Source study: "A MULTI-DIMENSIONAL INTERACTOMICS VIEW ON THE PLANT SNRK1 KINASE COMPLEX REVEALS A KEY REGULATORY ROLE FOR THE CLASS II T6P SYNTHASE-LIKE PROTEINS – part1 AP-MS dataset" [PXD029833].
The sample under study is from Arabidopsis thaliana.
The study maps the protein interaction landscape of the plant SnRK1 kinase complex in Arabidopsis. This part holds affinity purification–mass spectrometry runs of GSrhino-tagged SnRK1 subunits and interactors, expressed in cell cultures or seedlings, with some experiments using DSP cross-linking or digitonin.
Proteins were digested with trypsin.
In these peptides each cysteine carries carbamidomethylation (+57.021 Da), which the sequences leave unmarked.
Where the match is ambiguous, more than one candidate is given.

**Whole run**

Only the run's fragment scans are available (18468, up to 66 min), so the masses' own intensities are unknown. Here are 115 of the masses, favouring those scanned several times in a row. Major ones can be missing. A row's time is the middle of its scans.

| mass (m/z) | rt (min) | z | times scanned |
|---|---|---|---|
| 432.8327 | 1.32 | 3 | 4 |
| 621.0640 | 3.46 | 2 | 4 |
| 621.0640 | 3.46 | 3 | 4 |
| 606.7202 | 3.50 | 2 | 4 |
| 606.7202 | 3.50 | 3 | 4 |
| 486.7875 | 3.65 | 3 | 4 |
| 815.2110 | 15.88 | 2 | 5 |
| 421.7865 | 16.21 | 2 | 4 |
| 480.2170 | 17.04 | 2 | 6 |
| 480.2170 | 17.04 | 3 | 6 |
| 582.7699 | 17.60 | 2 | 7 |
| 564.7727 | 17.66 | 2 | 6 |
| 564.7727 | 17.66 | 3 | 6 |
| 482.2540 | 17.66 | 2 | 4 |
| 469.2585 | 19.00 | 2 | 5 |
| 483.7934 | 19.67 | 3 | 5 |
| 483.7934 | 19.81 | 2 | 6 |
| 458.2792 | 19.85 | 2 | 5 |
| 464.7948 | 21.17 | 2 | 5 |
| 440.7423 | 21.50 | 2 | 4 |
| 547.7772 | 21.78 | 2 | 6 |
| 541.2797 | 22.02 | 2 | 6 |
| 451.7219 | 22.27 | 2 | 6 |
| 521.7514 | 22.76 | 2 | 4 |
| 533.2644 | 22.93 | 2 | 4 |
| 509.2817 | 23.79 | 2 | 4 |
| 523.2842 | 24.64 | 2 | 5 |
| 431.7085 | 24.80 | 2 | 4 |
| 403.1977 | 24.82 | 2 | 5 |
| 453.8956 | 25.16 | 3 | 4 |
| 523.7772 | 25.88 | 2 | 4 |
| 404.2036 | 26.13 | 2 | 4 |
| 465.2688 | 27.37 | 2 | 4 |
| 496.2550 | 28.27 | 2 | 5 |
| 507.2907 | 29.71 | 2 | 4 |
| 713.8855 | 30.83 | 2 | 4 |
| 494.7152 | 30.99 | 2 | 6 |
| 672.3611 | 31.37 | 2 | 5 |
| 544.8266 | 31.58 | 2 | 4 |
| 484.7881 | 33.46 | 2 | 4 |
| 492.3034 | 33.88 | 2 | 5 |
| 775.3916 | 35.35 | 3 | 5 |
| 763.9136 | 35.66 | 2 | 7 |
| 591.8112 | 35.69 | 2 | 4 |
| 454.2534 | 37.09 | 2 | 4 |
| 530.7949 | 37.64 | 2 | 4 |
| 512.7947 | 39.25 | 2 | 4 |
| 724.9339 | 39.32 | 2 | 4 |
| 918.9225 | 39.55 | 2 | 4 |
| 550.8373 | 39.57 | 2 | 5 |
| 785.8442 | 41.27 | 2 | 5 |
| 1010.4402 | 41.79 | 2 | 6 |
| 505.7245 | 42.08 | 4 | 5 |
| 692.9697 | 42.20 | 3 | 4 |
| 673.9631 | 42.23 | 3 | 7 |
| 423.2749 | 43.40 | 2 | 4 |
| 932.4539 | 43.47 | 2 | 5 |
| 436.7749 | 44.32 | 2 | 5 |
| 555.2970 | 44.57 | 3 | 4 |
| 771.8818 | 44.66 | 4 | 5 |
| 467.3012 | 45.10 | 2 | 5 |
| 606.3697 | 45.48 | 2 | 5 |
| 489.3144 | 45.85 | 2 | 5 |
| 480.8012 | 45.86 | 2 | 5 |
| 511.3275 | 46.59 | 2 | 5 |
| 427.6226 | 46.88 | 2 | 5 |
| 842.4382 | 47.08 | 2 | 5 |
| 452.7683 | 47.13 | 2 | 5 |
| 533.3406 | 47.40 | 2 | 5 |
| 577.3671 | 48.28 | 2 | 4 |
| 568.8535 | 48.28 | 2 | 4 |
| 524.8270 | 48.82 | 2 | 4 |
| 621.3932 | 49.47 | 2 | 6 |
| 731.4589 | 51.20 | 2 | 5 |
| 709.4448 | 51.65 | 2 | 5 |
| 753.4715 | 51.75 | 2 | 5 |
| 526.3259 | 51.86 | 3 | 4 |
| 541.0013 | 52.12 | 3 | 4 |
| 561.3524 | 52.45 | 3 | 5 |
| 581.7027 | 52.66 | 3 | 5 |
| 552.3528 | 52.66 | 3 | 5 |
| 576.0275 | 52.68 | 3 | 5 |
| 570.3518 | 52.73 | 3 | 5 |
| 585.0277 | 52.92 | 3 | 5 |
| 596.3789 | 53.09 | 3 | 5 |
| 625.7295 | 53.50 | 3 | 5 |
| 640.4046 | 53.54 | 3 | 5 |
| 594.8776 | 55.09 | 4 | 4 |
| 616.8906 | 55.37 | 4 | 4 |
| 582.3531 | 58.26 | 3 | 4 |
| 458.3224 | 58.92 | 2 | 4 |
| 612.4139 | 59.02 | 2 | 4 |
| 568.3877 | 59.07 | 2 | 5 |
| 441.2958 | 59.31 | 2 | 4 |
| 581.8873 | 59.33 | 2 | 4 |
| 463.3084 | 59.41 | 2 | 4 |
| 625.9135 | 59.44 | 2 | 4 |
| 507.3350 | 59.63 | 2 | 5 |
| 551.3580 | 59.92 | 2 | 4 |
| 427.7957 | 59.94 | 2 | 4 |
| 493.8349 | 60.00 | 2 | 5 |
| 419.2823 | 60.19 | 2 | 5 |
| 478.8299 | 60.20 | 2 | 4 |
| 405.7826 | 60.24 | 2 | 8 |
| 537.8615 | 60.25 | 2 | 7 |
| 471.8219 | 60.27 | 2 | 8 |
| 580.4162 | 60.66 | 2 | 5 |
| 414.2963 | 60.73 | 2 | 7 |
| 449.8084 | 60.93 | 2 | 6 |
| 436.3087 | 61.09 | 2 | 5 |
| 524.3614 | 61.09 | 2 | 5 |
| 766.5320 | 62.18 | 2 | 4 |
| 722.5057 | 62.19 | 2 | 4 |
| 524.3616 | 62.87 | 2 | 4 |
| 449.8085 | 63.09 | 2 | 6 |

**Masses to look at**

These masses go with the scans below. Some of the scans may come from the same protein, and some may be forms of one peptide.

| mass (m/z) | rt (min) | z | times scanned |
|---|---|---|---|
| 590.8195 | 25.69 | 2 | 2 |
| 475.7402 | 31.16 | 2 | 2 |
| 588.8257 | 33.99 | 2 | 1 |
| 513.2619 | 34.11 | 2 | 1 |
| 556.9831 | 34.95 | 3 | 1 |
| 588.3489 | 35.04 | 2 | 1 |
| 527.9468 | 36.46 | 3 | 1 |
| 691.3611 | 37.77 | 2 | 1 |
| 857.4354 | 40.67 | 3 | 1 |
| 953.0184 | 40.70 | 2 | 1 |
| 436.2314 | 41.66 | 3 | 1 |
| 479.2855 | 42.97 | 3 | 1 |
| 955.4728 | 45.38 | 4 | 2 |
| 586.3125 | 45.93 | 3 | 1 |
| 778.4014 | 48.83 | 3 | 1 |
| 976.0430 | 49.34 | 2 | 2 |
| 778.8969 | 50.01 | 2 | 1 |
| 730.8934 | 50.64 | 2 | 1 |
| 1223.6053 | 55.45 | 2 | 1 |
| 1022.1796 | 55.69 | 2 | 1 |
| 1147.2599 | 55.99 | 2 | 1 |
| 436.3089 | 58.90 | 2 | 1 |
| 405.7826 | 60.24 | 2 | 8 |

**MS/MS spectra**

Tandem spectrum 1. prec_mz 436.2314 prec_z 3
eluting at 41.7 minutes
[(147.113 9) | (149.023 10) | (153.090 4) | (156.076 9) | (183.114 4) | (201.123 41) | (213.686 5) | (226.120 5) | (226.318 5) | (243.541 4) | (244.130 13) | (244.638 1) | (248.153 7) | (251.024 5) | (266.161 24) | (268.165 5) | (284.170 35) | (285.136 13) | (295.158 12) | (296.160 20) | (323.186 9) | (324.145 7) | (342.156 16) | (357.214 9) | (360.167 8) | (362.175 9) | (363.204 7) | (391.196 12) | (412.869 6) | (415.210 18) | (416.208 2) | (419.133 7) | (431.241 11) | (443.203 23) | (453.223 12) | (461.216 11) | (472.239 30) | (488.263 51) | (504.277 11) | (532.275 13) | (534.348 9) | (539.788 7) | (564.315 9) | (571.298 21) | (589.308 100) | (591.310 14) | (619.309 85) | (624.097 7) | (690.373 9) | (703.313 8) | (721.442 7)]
Top hit: DLKDFVTGFHK (very strong)
Source protein: Ribosomal RNA-processing protein 17 (At1g11240, A0A654E8Y1)
Peaks accounted for: y5+ (589.308), b5+ (619.309), y4+ (488.263), a2+ (201.123), y2+ (284.170), b4+ (472.239), y2-H2O+ (266.161), internal TGFH (443.203), y5-H2O+ (571.298), internal GFH (342.156), a5+ (591.310), internal FH (285.136), internal KD (244.130), y5++ (295.158), internal KDF (391.196), y3+ (431.241), y1+ (147.113), b3+ (357.214), y9++ (539.788), y4++ (244.638)

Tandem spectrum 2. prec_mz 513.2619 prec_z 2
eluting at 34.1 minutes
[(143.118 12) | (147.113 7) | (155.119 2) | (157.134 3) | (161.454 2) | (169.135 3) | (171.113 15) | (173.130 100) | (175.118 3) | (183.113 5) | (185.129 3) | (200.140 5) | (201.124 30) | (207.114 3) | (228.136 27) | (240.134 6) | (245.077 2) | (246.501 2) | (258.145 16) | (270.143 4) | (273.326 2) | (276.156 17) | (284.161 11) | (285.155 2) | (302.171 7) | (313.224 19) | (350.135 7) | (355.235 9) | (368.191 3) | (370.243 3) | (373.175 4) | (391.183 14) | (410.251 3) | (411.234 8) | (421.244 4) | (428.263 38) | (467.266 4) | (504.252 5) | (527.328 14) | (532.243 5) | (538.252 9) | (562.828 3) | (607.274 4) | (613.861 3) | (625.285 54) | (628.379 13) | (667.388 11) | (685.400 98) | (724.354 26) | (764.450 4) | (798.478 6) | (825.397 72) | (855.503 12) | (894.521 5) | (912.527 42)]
Top hit: SLTVSFDEK (very strong)
Source protein: Ribosomal RNA-processing protein 17 (At1g11240, A0A654E8Y1)
Peaks accounted for: a2+ (173.130), y7+ (825.397), y5+ (625.285), b2+ (201.124), y6+ (724.354), y2+ (276.156), y2-H2O+ (258.145), y3+ (391.183), b3-H2O+ (284.161), y4+ (538.252), internal SFD (350.135), y1+ (147.113), b3+ (302.171), p-H2O++ (504.252), b2-H2O+ (183.113), y5-H2O+ (607.274), y3-H2O+ (373.175), internal DE (245.077)

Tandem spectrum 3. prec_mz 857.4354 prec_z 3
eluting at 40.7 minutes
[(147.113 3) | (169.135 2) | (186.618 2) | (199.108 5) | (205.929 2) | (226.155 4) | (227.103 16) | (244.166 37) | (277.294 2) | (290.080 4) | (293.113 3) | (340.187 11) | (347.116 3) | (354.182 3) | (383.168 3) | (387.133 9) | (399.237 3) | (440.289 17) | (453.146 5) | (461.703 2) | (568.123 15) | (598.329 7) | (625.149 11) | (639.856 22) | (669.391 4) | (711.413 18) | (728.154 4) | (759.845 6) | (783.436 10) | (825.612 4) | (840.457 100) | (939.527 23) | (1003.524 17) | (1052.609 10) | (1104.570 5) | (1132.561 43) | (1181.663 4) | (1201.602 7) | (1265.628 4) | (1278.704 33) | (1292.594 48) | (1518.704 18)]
Top hit: RIEAAGIEYECPELVGNTQPVPK (very strong)
Source protein: AT5g04600/T32M21_200 (T32M21_200, Q9LZ65)
Peaks accounted for: b8+ (840.457), b11+ (1292.594), b10+ (1132.561), y2+ (244.166), y12+ (1278.704), y9+ (939.527), y12++ (639.856), b7+ (711.413), b13+ (1518.704), b9+ (1003.524), y4+ (440.289), internal PE (227.103), internal PEL (340.187), y7+ (783.436), y10+ (1052.609), internal ECP (387.133), b6+ (598.329), b13++ (759.845), internal YEC (453.146), internal PE-CO (199.108), a10+ (1104.570), y2-H2O+ (226.155), y6+ (669.391), y11+ (1181.663), internal EC (290.080), b3+ (399.237), internal EY (293.113), y1+ (147.113)

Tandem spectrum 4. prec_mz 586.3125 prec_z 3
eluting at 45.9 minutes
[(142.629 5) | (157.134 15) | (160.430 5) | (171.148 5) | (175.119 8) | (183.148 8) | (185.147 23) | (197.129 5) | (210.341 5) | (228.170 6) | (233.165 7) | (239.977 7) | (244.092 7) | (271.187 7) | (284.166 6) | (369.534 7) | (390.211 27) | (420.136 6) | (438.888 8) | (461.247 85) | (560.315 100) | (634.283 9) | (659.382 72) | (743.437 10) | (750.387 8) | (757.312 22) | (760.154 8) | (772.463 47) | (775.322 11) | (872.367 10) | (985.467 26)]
Top hit: ALENEMSPILVVATNR (very strong)
Source protein: RuvB-like helicase (AN1_LOCUS27104, A0A654GEZ2)
Peaks accounted for: y5+ (560.315), y4+ (461.247), y6+ (659.382), y7+ (772.463), y3+ (390.211), b9+ (985.467), b7-H2O+ (757.312), a2+ (157.134), b7+ (775.322), b8+ (872.367), y1+ (175.119), internal EN (244.092)

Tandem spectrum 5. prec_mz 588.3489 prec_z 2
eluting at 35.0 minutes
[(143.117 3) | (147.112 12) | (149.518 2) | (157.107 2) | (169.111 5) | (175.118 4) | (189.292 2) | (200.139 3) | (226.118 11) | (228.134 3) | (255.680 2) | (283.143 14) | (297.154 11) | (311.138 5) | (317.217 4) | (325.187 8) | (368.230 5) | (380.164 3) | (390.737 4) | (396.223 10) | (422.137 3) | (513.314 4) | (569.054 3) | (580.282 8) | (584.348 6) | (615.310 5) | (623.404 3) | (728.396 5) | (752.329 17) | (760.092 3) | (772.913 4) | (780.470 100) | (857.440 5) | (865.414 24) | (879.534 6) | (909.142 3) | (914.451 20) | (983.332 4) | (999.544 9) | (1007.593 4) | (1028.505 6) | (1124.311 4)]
Top hit: APQVPVAPLQR (very strong)
Source protein: SNF1-related protein kinase regulatory subunit beta-1 (KINB1, Q84VQ1)
Peaks accounted for: y7+ (780.470), internal PQ (226.118), b3+ (297.154), b4+ (396.223), internal PQV (325.187), y8+ (879.534), y5+ (584.348), a4+ (368.230), y1+ (175.118), y9+ (1007.593), y4+ (513.314), y7++ (390.737), internal QV (228.134), internal QV-CO (200.139), y1-H2O+ (157.107)

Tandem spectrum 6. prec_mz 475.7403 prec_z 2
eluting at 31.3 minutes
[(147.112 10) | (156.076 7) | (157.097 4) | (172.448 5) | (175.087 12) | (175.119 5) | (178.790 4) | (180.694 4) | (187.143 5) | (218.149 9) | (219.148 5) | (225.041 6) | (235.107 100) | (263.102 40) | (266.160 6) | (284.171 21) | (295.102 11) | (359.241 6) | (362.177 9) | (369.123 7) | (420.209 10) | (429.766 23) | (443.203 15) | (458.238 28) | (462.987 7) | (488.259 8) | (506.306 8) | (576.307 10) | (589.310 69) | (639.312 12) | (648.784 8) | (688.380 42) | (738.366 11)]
Against scan 1, the neutral mass is about 356.21 Da lighter. The peaks in common include that scan's y1+, y2+, y4+ and y5+. Moved by the same mass: that scan's b5+ to 263.102 (b2+ here).
Top hit: DFVTGFHK (very strong)
Source protein: Ribosomal RNA-processing protein 17 (At1g11240, A0A654E8Y1)
Peaks accounted for: a2+ (235.107), y5+ (589.310), y6+ (688.380), b2+ (263.102), y2+ (284.171), internal TGFH (443.203), y1+ (147.112), y4+ (488.259), y2-H2O+ (266.160)

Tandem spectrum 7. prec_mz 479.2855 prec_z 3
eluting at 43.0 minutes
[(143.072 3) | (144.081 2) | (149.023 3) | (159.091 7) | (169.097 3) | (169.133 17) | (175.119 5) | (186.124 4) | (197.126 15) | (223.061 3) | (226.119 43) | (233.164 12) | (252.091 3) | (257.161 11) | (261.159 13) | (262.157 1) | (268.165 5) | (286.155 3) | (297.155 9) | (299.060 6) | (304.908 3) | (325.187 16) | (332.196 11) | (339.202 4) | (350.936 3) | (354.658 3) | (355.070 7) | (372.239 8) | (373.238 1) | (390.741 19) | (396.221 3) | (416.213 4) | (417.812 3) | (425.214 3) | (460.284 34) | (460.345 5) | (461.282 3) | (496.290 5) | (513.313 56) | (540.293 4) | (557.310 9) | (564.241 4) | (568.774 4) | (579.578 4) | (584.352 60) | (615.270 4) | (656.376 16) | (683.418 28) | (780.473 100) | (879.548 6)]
Compared with scan 5, this peptide measures about 260.15 Da heavier. Shared peaks include scan 5's y1+, y4+, y5+, y7+, y7++ and y8+. Shifted by that mass: that scan's b3+ to 557.310 (b5+ here), b4+ to 656.376 (b6+ here).
Top hit: LFAPQVPVAPLQR (very strong)
Source protein: SNF1-related protein kinase regulatory subunit beta-1 (KINB1, Q84VQ1)
Peaks accounted for: y7+ (780.473), y5+ (584.352), y4+ (513.313), internal PQ (226.119), y6+ (683.418), y7++ (390.741), internal VP-CO (169.133), internal PQV (325.187), b6+ (656.376), internal VP (197.126), b2+ (261.159), a2+ (233.164), b3+ (332.196), y4++ (257.161), b5+ (557.310), internal APQ (297.155), y8+ (879.548), internal PVA (268.165), y4-NH3+ (496.290), y1+ (175.119), internal PLQ (339.202), internal APQV (396.221), internal AP (169.097)

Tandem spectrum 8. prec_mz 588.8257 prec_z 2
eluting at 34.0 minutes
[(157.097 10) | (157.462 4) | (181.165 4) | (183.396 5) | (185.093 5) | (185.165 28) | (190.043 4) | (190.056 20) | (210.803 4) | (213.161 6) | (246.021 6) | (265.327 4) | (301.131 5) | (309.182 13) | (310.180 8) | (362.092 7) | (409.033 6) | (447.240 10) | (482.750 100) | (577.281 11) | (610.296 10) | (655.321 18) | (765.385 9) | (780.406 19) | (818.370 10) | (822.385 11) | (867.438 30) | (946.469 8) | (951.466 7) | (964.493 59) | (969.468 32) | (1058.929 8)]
Top hit: VLPSGIYHYK (very strong)
Source protein: SNF1-related protein kinase regulatory subunit beta-1 (KINB1, Q84VQ1)
Peaks accounted for: y8++ (482.750), y8+ (964.493), y7+ (867.438), a2+ (185.165), y6+ (780.406), internal PSGIYH (655.321), internal IYHY (577.281), internal PS-CO (157.097), y3+ (447.240), y4+ (610.296), y2+ (310.180), b2+ (213.161), internal YH (301.131), internal PS (185.093)

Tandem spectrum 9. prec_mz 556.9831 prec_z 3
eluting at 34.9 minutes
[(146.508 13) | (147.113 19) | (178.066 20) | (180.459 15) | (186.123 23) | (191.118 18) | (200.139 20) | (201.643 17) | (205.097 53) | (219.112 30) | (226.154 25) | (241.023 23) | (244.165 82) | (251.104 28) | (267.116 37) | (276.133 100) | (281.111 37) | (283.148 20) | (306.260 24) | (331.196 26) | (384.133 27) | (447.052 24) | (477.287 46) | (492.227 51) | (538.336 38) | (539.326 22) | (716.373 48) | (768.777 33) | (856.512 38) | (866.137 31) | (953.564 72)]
Top hit: KAEAMGKPGLIEISPK (strong)
Source protein: DNA-directed RNA polymerases II, IV and V subunit 3 (NRPB3, Q39211)
Peaks accounted for: y2+ (244.165), y9+ (953.564), b7+ (716.373), y9++ (477.287), y8+ (856.512), y3+ (331.196), y2-H2O+ (226.154), b2+ (200.139), y1+ (147.113)

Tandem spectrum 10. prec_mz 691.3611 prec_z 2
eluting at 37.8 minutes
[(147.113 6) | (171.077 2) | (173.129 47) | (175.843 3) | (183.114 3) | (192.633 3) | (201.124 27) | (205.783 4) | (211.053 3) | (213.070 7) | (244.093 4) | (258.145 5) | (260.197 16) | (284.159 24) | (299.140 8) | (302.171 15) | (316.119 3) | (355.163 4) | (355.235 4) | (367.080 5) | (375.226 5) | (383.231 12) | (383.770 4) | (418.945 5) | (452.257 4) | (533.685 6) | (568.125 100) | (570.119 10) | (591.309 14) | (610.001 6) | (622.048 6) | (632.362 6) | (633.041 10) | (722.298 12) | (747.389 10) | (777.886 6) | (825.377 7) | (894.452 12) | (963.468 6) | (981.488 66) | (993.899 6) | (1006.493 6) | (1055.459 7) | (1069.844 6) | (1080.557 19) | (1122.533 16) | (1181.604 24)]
Against scan 2, this peptide measures about 356.20 Da heavier. Shared peaks include that scan's b2+, b3+ and y1+. Shifted by that mass: that scan's y2+ to 632.362 (y5+ here), y3+ to 747.389 (y6+ here), y4+ to 894.452 (y7+ here), y5+ to 981.488 (y8+ here), y6+ to 1080.557 (y9+ here).
Top hit: SLTVSFDEKDLK (very strong)
Source protein: Ribosomal RNA-processing protein 17 (At1g11240, A0A654E8Y1)
Peaks accounted for: y8+ (981.488), a2+ (173.129), b2+ (201.124), y10+ (1181.604), b3-H2O+ (284.159), y9+ (1080.557), b10+ (1122.533), y2+ (260.197), b3+ (302.171), y10++ (591.309), b4-H2O+ (383.231), y7+ (894.452), y6+ (747.389), y5+ (632.362), y1+ (147.113), internal EK (258.145), y3+ (375.226), b2-H2O+ (183.114)

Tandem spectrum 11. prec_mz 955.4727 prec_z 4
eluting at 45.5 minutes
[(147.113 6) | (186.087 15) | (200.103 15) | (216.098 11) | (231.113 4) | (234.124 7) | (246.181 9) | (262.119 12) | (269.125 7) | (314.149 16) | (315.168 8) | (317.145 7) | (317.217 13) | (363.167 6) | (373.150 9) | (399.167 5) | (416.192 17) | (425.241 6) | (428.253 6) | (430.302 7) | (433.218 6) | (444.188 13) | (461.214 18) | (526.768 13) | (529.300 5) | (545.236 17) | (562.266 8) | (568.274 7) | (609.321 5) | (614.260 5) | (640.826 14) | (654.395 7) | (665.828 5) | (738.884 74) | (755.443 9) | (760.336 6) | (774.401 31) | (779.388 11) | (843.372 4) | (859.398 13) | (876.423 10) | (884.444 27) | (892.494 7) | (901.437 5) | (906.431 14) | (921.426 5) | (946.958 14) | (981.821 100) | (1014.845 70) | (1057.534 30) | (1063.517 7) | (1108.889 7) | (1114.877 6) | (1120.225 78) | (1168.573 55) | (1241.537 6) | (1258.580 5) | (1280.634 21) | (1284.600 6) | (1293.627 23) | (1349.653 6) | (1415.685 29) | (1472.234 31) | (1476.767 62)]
Top hit: GAANFTSQVIIMNHPGQIGN[+0.9840]GYAPVLDCHTSHIAVK (moderate); alternatively GAANFTSQVIIMN[+0.9840]HPGQIGNGYAPVLDCHTSHIAVK (very weak)
Too few site-determining ions to place the modification firmly.
Source protein: Elongation factor 1-alpha 1 (A1, P0DH99)
Fragments explained for the first candidate: y27+++ (981.821), y31+++ (1120.225), y13++ (738.884), y28+++ (1014.845), y13+ (1476.767), y27++ (1472.234), y14++ (774.401), y29+++ (1057.534), y26++ (1415.685), y16++ (884.444), y24++ (1293.627), y11+ (1280.634), b5+ (461.214), b6-NH3+ (545.236), b4+ (314.149), internal AN (186.087), b3+ (200.103), y25+++ (906.431), y11++ (640.826), b5-NH3+ (444.188), b9-NH3+ (859.398), y3+ (317.217), y9++ (526.768), internal NF (262.119), internal SQ (216.098), b9+ (876.423), y7+ (755.443), y2+ (246.181), b6+ (562.266), internal SQV (315.168), internal TSQ (317.145), y4+ (430.302), y8+ (892.494), internal PGQIGN[+0.9840] (568.274), internal NF-CO (234.124), y6+ (654.395), a5+ (433.218), b8-NH3+ (760.336), internal PVLD (425.241), y1+ (147.113), internal SQVI (428.253), internal NFT (363.167)

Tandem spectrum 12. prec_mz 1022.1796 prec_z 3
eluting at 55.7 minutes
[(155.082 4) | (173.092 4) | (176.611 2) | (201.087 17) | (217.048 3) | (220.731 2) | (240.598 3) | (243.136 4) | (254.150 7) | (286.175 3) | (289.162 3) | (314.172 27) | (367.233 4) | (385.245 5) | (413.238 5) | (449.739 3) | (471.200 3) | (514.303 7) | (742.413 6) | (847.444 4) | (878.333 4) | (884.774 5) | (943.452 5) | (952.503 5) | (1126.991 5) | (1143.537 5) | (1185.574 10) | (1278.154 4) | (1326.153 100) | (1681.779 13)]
Top hit: AEIVPGVLFIDEVHMLDIECFSFLNR isolated at M+1 (strong)
Source protein: RuvB-like helicase (AN1_LOCUS27104, A0A654GEZ2)
Peaks accounted for: y22++ (1326.153), b3+ (314.172), b2+ (201.087), y13+ (1681.779), y9+ (1185.574), internal VPG (254.150), internal PGVLF (514.303), b4+ (413.238), y7+ (943.452), a4+ (385.245), internal PG (155.082), internal IVPG (367.233), a2+ (173.092), internal EI (243.136), a3+ (286.175), y2+ (289.162)

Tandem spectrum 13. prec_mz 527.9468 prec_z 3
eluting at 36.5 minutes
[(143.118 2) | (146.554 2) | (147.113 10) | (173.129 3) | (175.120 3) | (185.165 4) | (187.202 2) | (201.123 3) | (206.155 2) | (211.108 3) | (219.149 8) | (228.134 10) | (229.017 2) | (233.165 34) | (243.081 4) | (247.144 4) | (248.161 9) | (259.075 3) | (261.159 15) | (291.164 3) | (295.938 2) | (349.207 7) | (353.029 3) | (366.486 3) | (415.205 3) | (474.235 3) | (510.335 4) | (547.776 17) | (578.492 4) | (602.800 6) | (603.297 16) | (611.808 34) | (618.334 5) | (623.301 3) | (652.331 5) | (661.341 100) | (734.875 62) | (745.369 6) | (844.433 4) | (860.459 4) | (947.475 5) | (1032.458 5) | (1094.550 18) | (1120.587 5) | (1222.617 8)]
Top hit: IFVQFSRPEETTK (very strong)
Source protein: DNA-damage-repair/toleration protein 111 (DRT111, P42698)
Peaks accounted for: y11++ (661.341), y12++ (734.875), a2+ (233.165), y10++ (611.808), y9+ (1094.550), y9++ (547.776), y10-NH3++ (603.297), b2+ (261.159), internal VQ (228.134), y1+ (147.113), y2+ (248.161), y10+ (1222.617), internal FV-CO (219.149), y3+ (349.207), y10-H2O++ (602.800), b5-NH3+ (618.334), y11-H2O++ (652.331), y8+ (947.475), y7+ (860.459), internal FV (247.144)

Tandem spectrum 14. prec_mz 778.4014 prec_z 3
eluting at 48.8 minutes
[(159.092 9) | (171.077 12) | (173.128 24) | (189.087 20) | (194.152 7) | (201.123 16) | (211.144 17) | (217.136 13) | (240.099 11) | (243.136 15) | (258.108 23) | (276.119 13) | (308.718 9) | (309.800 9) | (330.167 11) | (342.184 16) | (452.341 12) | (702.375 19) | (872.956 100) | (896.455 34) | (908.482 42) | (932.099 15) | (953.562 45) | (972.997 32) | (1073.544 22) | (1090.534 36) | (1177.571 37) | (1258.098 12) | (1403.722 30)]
Top hit: TSSLEAPIMLLSGHPSAVYTMK (strong)
Source protein: At2g43770 (At2g43770, O22826)
Peaks accounted for: y16++ (872.956), y17++ (908.482), y11+ (1177.571), y10+ (1090.534), y8+ (896.455), y18++ (972.997), y13+ (1403.722), internal SL-CO (173.128), b3-H2O+ (258.108), b2+ (189.087), y13++ (702.375), internal PI (211.144), internal PIM (342.184), internal SL (201.123), internal LE (243.136), b3+ (276.119), b2-H2O+ (171.077), internal SLE (330.167)

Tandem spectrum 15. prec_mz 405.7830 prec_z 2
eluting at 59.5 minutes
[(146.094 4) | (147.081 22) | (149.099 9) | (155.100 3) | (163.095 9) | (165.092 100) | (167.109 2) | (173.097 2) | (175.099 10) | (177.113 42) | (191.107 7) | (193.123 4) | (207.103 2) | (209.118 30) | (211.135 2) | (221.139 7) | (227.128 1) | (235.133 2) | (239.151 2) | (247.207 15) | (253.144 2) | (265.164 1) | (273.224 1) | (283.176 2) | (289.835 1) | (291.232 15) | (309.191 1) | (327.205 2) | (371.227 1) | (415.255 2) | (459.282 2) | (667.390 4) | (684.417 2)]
Top hit: no peptide assigned

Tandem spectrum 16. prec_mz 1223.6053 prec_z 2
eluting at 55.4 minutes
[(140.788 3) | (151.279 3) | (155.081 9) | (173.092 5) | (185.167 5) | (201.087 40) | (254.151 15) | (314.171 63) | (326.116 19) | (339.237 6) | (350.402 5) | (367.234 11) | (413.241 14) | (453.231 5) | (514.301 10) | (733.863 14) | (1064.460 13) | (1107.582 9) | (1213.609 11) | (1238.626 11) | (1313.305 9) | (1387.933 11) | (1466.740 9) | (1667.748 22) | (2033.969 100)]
Top hit: AEIVPGVLFIDEVHMLDIECF (strong)
Source protein: RuvB-like helicase (AN1_LOCUS27104, A0A654GEZ2)
Peaks accounted for: y17+ (2033.969), b3+ (314.171), b2+ (201.087), y13+ (1667.748), y2+ (326.116), internal VPG (254.151), b4+ (413.241), y8+ (1064.460), internal IVPG (367.234), internal PGVLF (514.301), internal PG (155.081), a2+ (173.092)

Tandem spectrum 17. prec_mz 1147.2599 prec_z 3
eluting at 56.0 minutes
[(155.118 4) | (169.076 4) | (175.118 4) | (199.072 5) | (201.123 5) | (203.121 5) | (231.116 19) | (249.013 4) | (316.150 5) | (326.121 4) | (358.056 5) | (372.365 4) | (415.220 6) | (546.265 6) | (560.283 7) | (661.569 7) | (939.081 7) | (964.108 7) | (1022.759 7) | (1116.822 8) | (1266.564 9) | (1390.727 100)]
Top hit: VMISEVPTVAIDLVEIEVNSSVLNDEFIAHR isolated at M+1 (weak); alternatively VMISEVPTVAIDLVEIEVN[+0.9840]SSVLNDEFIAHR (very weak); alternatively VMISEVPTVAIDLVEIEVNSSVLN[+0.9840]DEFIAHR (very weak)
Either deamidation, or the instrument picked a heavier isotope.
Source protein: DNA-directed RNA polymerases II, IV and V subunit 3 (NRPB3, Q39211), if the peptide is right
Fragments explained for the first candidate: y25++ (1390.727), b2+ (231.116), b5+ (560.283), internal IS (201.123), internal SEV (316.150), a2+ (203.121), y1+ (175.118)

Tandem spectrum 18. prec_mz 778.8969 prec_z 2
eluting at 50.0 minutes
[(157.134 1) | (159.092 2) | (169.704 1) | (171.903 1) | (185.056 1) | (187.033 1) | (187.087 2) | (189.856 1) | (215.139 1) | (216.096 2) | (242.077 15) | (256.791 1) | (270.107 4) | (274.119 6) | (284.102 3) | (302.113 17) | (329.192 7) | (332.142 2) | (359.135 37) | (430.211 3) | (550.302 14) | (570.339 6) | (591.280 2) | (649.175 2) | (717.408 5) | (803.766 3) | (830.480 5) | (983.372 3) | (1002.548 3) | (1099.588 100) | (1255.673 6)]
Top hit: DWGVPGDLFGALPGR (very strong)
Source protein: Peroxiredoxin Q, chloroplastic (PRXQ, Q9LU86)
Peaks accounted for: y11+ (1099.588), b3+ (359.135), b2+ (302.113), y11++ (550.302), y3+ (329.192), y13+ (1255.673), a2+ (274.119), y6+ (570.339), y7+ (717.408), y8+ (830.480), internal PGD (270.107), b2-H2O+ (284.102), y10+ (1002.548), Imm-W (159.092)

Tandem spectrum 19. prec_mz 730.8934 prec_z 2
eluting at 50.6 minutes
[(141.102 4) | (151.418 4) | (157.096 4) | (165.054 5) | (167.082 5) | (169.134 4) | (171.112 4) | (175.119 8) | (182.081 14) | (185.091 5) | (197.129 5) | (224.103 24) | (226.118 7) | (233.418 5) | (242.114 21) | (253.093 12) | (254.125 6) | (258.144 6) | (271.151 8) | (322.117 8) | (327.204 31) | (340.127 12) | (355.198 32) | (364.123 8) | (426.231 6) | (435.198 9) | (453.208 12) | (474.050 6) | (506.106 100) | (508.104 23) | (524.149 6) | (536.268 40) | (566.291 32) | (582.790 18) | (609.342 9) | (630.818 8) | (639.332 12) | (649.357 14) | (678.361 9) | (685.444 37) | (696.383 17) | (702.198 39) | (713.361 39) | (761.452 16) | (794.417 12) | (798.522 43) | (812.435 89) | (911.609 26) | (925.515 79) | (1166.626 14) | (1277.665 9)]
Top hit: DHSILFVLPSGIY (very strong)
Source protein: SNF1-related protein kinase regulatory subunit beta-1 (KINB1, Q84VQ1)
Peaks accounted for: b7+ (812.435), b8+ (925.515), y5+ (536.268), b6+ (713.361), internal LPSG (355.198), b5+ (566.291), internal PSG-H2O (224.103), internal PSG (242.114), b11+ (1166.626), y6+ (649.357), y1+ (182.081), b4+ (453.208), b3+ (340.127), b2+ (253.093), b7-H2O+ (794.417), b4-H2O+ (435.198), b3-H2O+ (322.117), internal SGI (258.144)

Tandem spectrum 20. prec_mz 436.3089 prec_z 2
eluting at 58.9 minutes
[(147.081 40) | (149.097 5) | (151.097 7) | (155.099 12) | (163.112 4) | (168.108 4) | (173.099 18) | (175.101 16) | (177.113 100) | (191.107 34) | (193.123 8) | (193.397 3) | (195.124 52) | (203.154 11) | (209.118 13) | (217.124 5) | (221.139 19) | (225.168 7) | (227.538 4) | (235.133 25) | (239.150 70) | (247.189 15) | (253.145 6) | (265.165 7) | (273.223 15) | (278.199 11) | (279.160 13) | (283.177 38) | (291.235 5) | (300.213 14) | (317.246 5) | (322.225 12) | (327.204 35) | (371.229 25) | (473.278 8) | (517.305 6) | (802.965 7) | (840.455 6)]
Top hit: no confident match

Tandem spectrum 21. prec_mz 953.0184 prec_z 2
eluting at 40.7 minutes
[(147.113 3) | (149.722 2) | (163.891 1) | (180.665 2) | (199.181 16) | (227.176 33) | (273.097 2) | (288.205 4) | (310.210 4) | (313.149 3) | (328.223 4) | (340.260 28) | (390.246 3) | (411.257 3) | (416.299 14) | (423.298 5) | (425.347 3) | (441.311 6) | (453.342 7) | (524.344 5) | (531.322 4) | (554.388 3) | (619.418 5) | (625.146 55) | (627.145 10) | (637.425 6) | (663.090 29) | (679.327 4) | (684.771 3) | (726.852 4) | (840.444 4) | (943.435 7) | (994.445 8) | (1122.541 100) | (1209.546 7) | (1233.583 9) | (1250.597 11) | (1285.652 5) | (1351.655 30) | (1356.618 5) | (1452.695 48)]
Top hit: LLIITTQPYTDDDIRK (very strong)
Source protein: RuvB-like helicase (AN1_LOCUS27104, A0A654GEZ2)
Peaks accounted for: y9+ (1122.541), y12+ (1452.695), b2+ (227.176), y11+ (1351.655), b3+ (340.260), a2+ (199.181), y3+ (416.299), y10+ (1250.597), y10-NH3+ (1233.583), b4+ (453.342), b6-H2O+ (637.425), internal IIT (328.223), internal IIT-H2O (310.210), y12++ (726.852), y4+ (531.322), a4+ (425.347), b5+ (554.388), y1+ (147.113)

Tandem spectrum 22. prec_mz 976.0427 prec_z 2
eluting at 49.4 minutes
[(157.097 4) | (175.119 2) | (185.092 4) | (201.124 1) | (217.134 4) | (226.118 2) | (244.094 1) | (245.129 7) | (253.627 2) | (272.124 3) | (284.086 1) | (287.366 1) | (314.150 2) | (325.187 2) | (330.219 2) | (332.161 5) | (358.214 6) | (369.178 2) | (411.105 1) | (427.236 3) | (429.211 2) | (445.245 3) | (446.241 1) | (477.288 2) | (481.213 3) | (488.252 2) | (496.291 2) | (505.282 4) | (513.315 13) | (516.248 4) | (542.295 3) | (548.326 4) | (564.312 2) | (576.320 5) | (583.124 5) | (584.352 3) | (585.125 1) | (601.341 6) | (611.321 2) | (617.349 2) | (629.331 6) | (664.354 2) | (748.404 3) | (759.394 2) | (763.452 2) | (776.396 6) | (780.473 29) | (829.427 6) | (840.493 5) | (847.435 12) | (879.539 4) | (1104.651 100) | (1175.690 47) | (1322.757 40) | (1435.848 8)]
Against scan 7, the neutral mass is about 515.24 Da heavier. The peaks in common include scan 7's y1+, y4+, y5+, y7+ and y8+. Moved by the same mass: scan 7's b2+ to 776.396 (b7+ here), b3+ to 847.435 (b8+ here).
Top hit: SPSPFLFAPQVPVAPLQR (very strong)
Source protein: SNF1-related protein kinase regulatory subunit beta-1 (KINB1, Q84VQ1)
Peaks accounted for: y10+ (1104.651), y11+ (1175.690), y12+ (1322.757), y7+ (780.473), y4+ (513.315), b8+ (847.435), y13+ (1435.848), internal PF (245.129), b6+ (629.331), internal PFL (358.214), b8-H2O+ (829.427), b7+ (776.396), y15++ (840.493), internal PFLFA (576.320), internal SPF (332.161), internal PF-CO (217.134), b2+ (185.092), internal PFLF (505.282), a2+ (157.097), y8+ (879.539), b5+ (516.248), internal SPFL (445.245), a7+ (748.404), b3+ (272.124), internal PSPFL (542.295), y5+ (584.352), b6-H2O+ (611.321), internal SPF-H2O (314.150), internal PQV (325.187), a5+ (488.252), y7-NH3+ (763.452), b4+ (369.178), y1+ (175.119), y4-NH3+ (496.291), internal PQ (226.118), internal PSPF (429.211)

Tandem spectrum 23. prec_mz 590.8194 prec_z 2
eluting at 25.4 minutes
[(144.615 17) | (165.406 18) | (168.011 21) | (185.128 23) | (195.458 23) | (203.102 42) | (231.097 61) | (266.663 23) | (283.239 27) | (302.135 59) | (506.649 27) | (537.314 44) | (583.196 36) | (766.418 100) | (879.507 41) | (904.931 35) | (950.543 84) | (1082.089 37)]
Top hit: TEALTQSFRK (strong)
Source protein: RuvB-like helicase (AN1_LOCUS27104, A0A654GEZ2)
Peaks accounted for: y6+ (766.418), y8+ (950.543), b2+ (231.097), b3+ (302.135), y4+ (537.314), a2+ (203.102), y7+ (879.507), internal AL (185.128)

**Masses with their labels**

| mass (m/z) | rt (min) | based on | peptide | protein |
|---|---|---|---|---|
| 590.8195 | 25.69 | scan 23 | TEALTQSFRK | RuvB-like helicase (A0A654GEZ2) |
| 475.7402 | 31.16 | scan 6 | DFVTGFHK | Ribosomal RNA-processing protein 17 (A0A654E8Y1) |
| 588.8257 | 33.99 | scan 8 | VLPSGIYHYK | KINB1 |
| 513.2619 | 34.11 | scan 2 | SLTVSFDEK | Ribosomal RNA-processing protein 17 (A0A654E8Y1) |
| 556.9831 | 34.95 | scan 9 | KAEAMGKPGLIEISPK | NRPB3 |
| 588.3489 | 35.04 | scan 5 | APQVPVAPLQR | KINB1 |
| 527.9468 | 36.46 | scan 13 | IFVQFSRPEETTK | DRT111 |
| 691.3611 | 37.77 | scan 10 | SLTVSFDEKDLK | Ribosomal RNA-processing protein 17 (A0A654E8Y1) |
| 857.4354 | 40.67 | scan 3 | RIEAAGIEYECPELVGNTQPVPK | AT5g04600/T32M21_200 (Q9LZ65) |
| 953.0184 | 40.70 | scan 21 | LLIITTQPYTDDDIRK | RuvB-like helicase (A0A654GEZ2) |
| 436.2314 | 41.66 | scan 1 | DLKDFVTGFHK | Ribosomal RNA-processing protein 17 (A0A654E8Y1) |
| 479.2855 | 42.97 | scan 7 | LFAPQVPVAPLQR | KINB1 |
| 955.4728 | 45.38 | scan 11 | GAANFTSQVIIMNHPGQIGN[+0.9840]GYAPVLDCHTSHIAVK (site uncertain) | A1 |
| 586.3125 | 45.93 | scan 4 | ALENEMSPILVVATNR | RuvB-like helicase (A0A654GEZ2) |
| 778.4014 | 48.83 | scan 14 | TSSLEAPIMLLSGHPSAVYTMK | At2g43770 (O22826) |
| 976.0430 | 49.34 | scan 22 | SPSPFLFAPQVPVAPLQR | KINB1 |
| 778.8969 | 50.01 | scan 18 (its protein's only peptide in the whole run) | DWGVPGDLFGALPGR | PRXQ (rests on one peptide) |
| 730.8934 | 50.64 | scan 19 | DHSILFVLPSGIY | KINB1 |
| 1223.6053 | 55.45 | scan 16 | AEIVPGVLFIDEVHMLDIECF | RuvB-like helicase (A0A654GEZ2) |
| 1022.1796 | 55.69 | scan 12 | AEIVPGVLFIDEVHMLDIECFSFLNR isolated at M+1 | RuvB-like helicase (A0A654GEZ2) |
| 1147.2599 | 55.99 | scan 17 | VMISEVPTVAIDLVEIEVNSSVLNDEFIAHR isolated at M+1 (only a guess) | NRPB3, if the peptide is right |
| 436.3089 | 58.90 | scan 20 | unknown | - |
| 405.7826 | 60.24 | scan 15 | probably an ethoxylated polymer, in a series 44.026 Da apart in neutral mass | - |

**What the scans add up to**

- Scans 1, 2, 6 and 10: 4 peptides of Ribosomal RNA-processing protein 17 (At1g11240, A0A654E8Y1). These scans cover residues 31-50 of its 200 residues.
- Scans 4, 12, 16, 21 and 23: 5 peptides of RuvB-like helicase (AN1_LOCUS27104, A0A654GEZ2). These scans cover residues 112-121, 286-327 and 351-366 of its 469 residues.
- Scans 5, 7, 8, 19 and 22: 5 peptides of SNF1-related protein kinase regulatory subunit beta-1 (KINB1, Q84VQ1). These scans cover residues 57-74 and 134-149 of its 283 residues.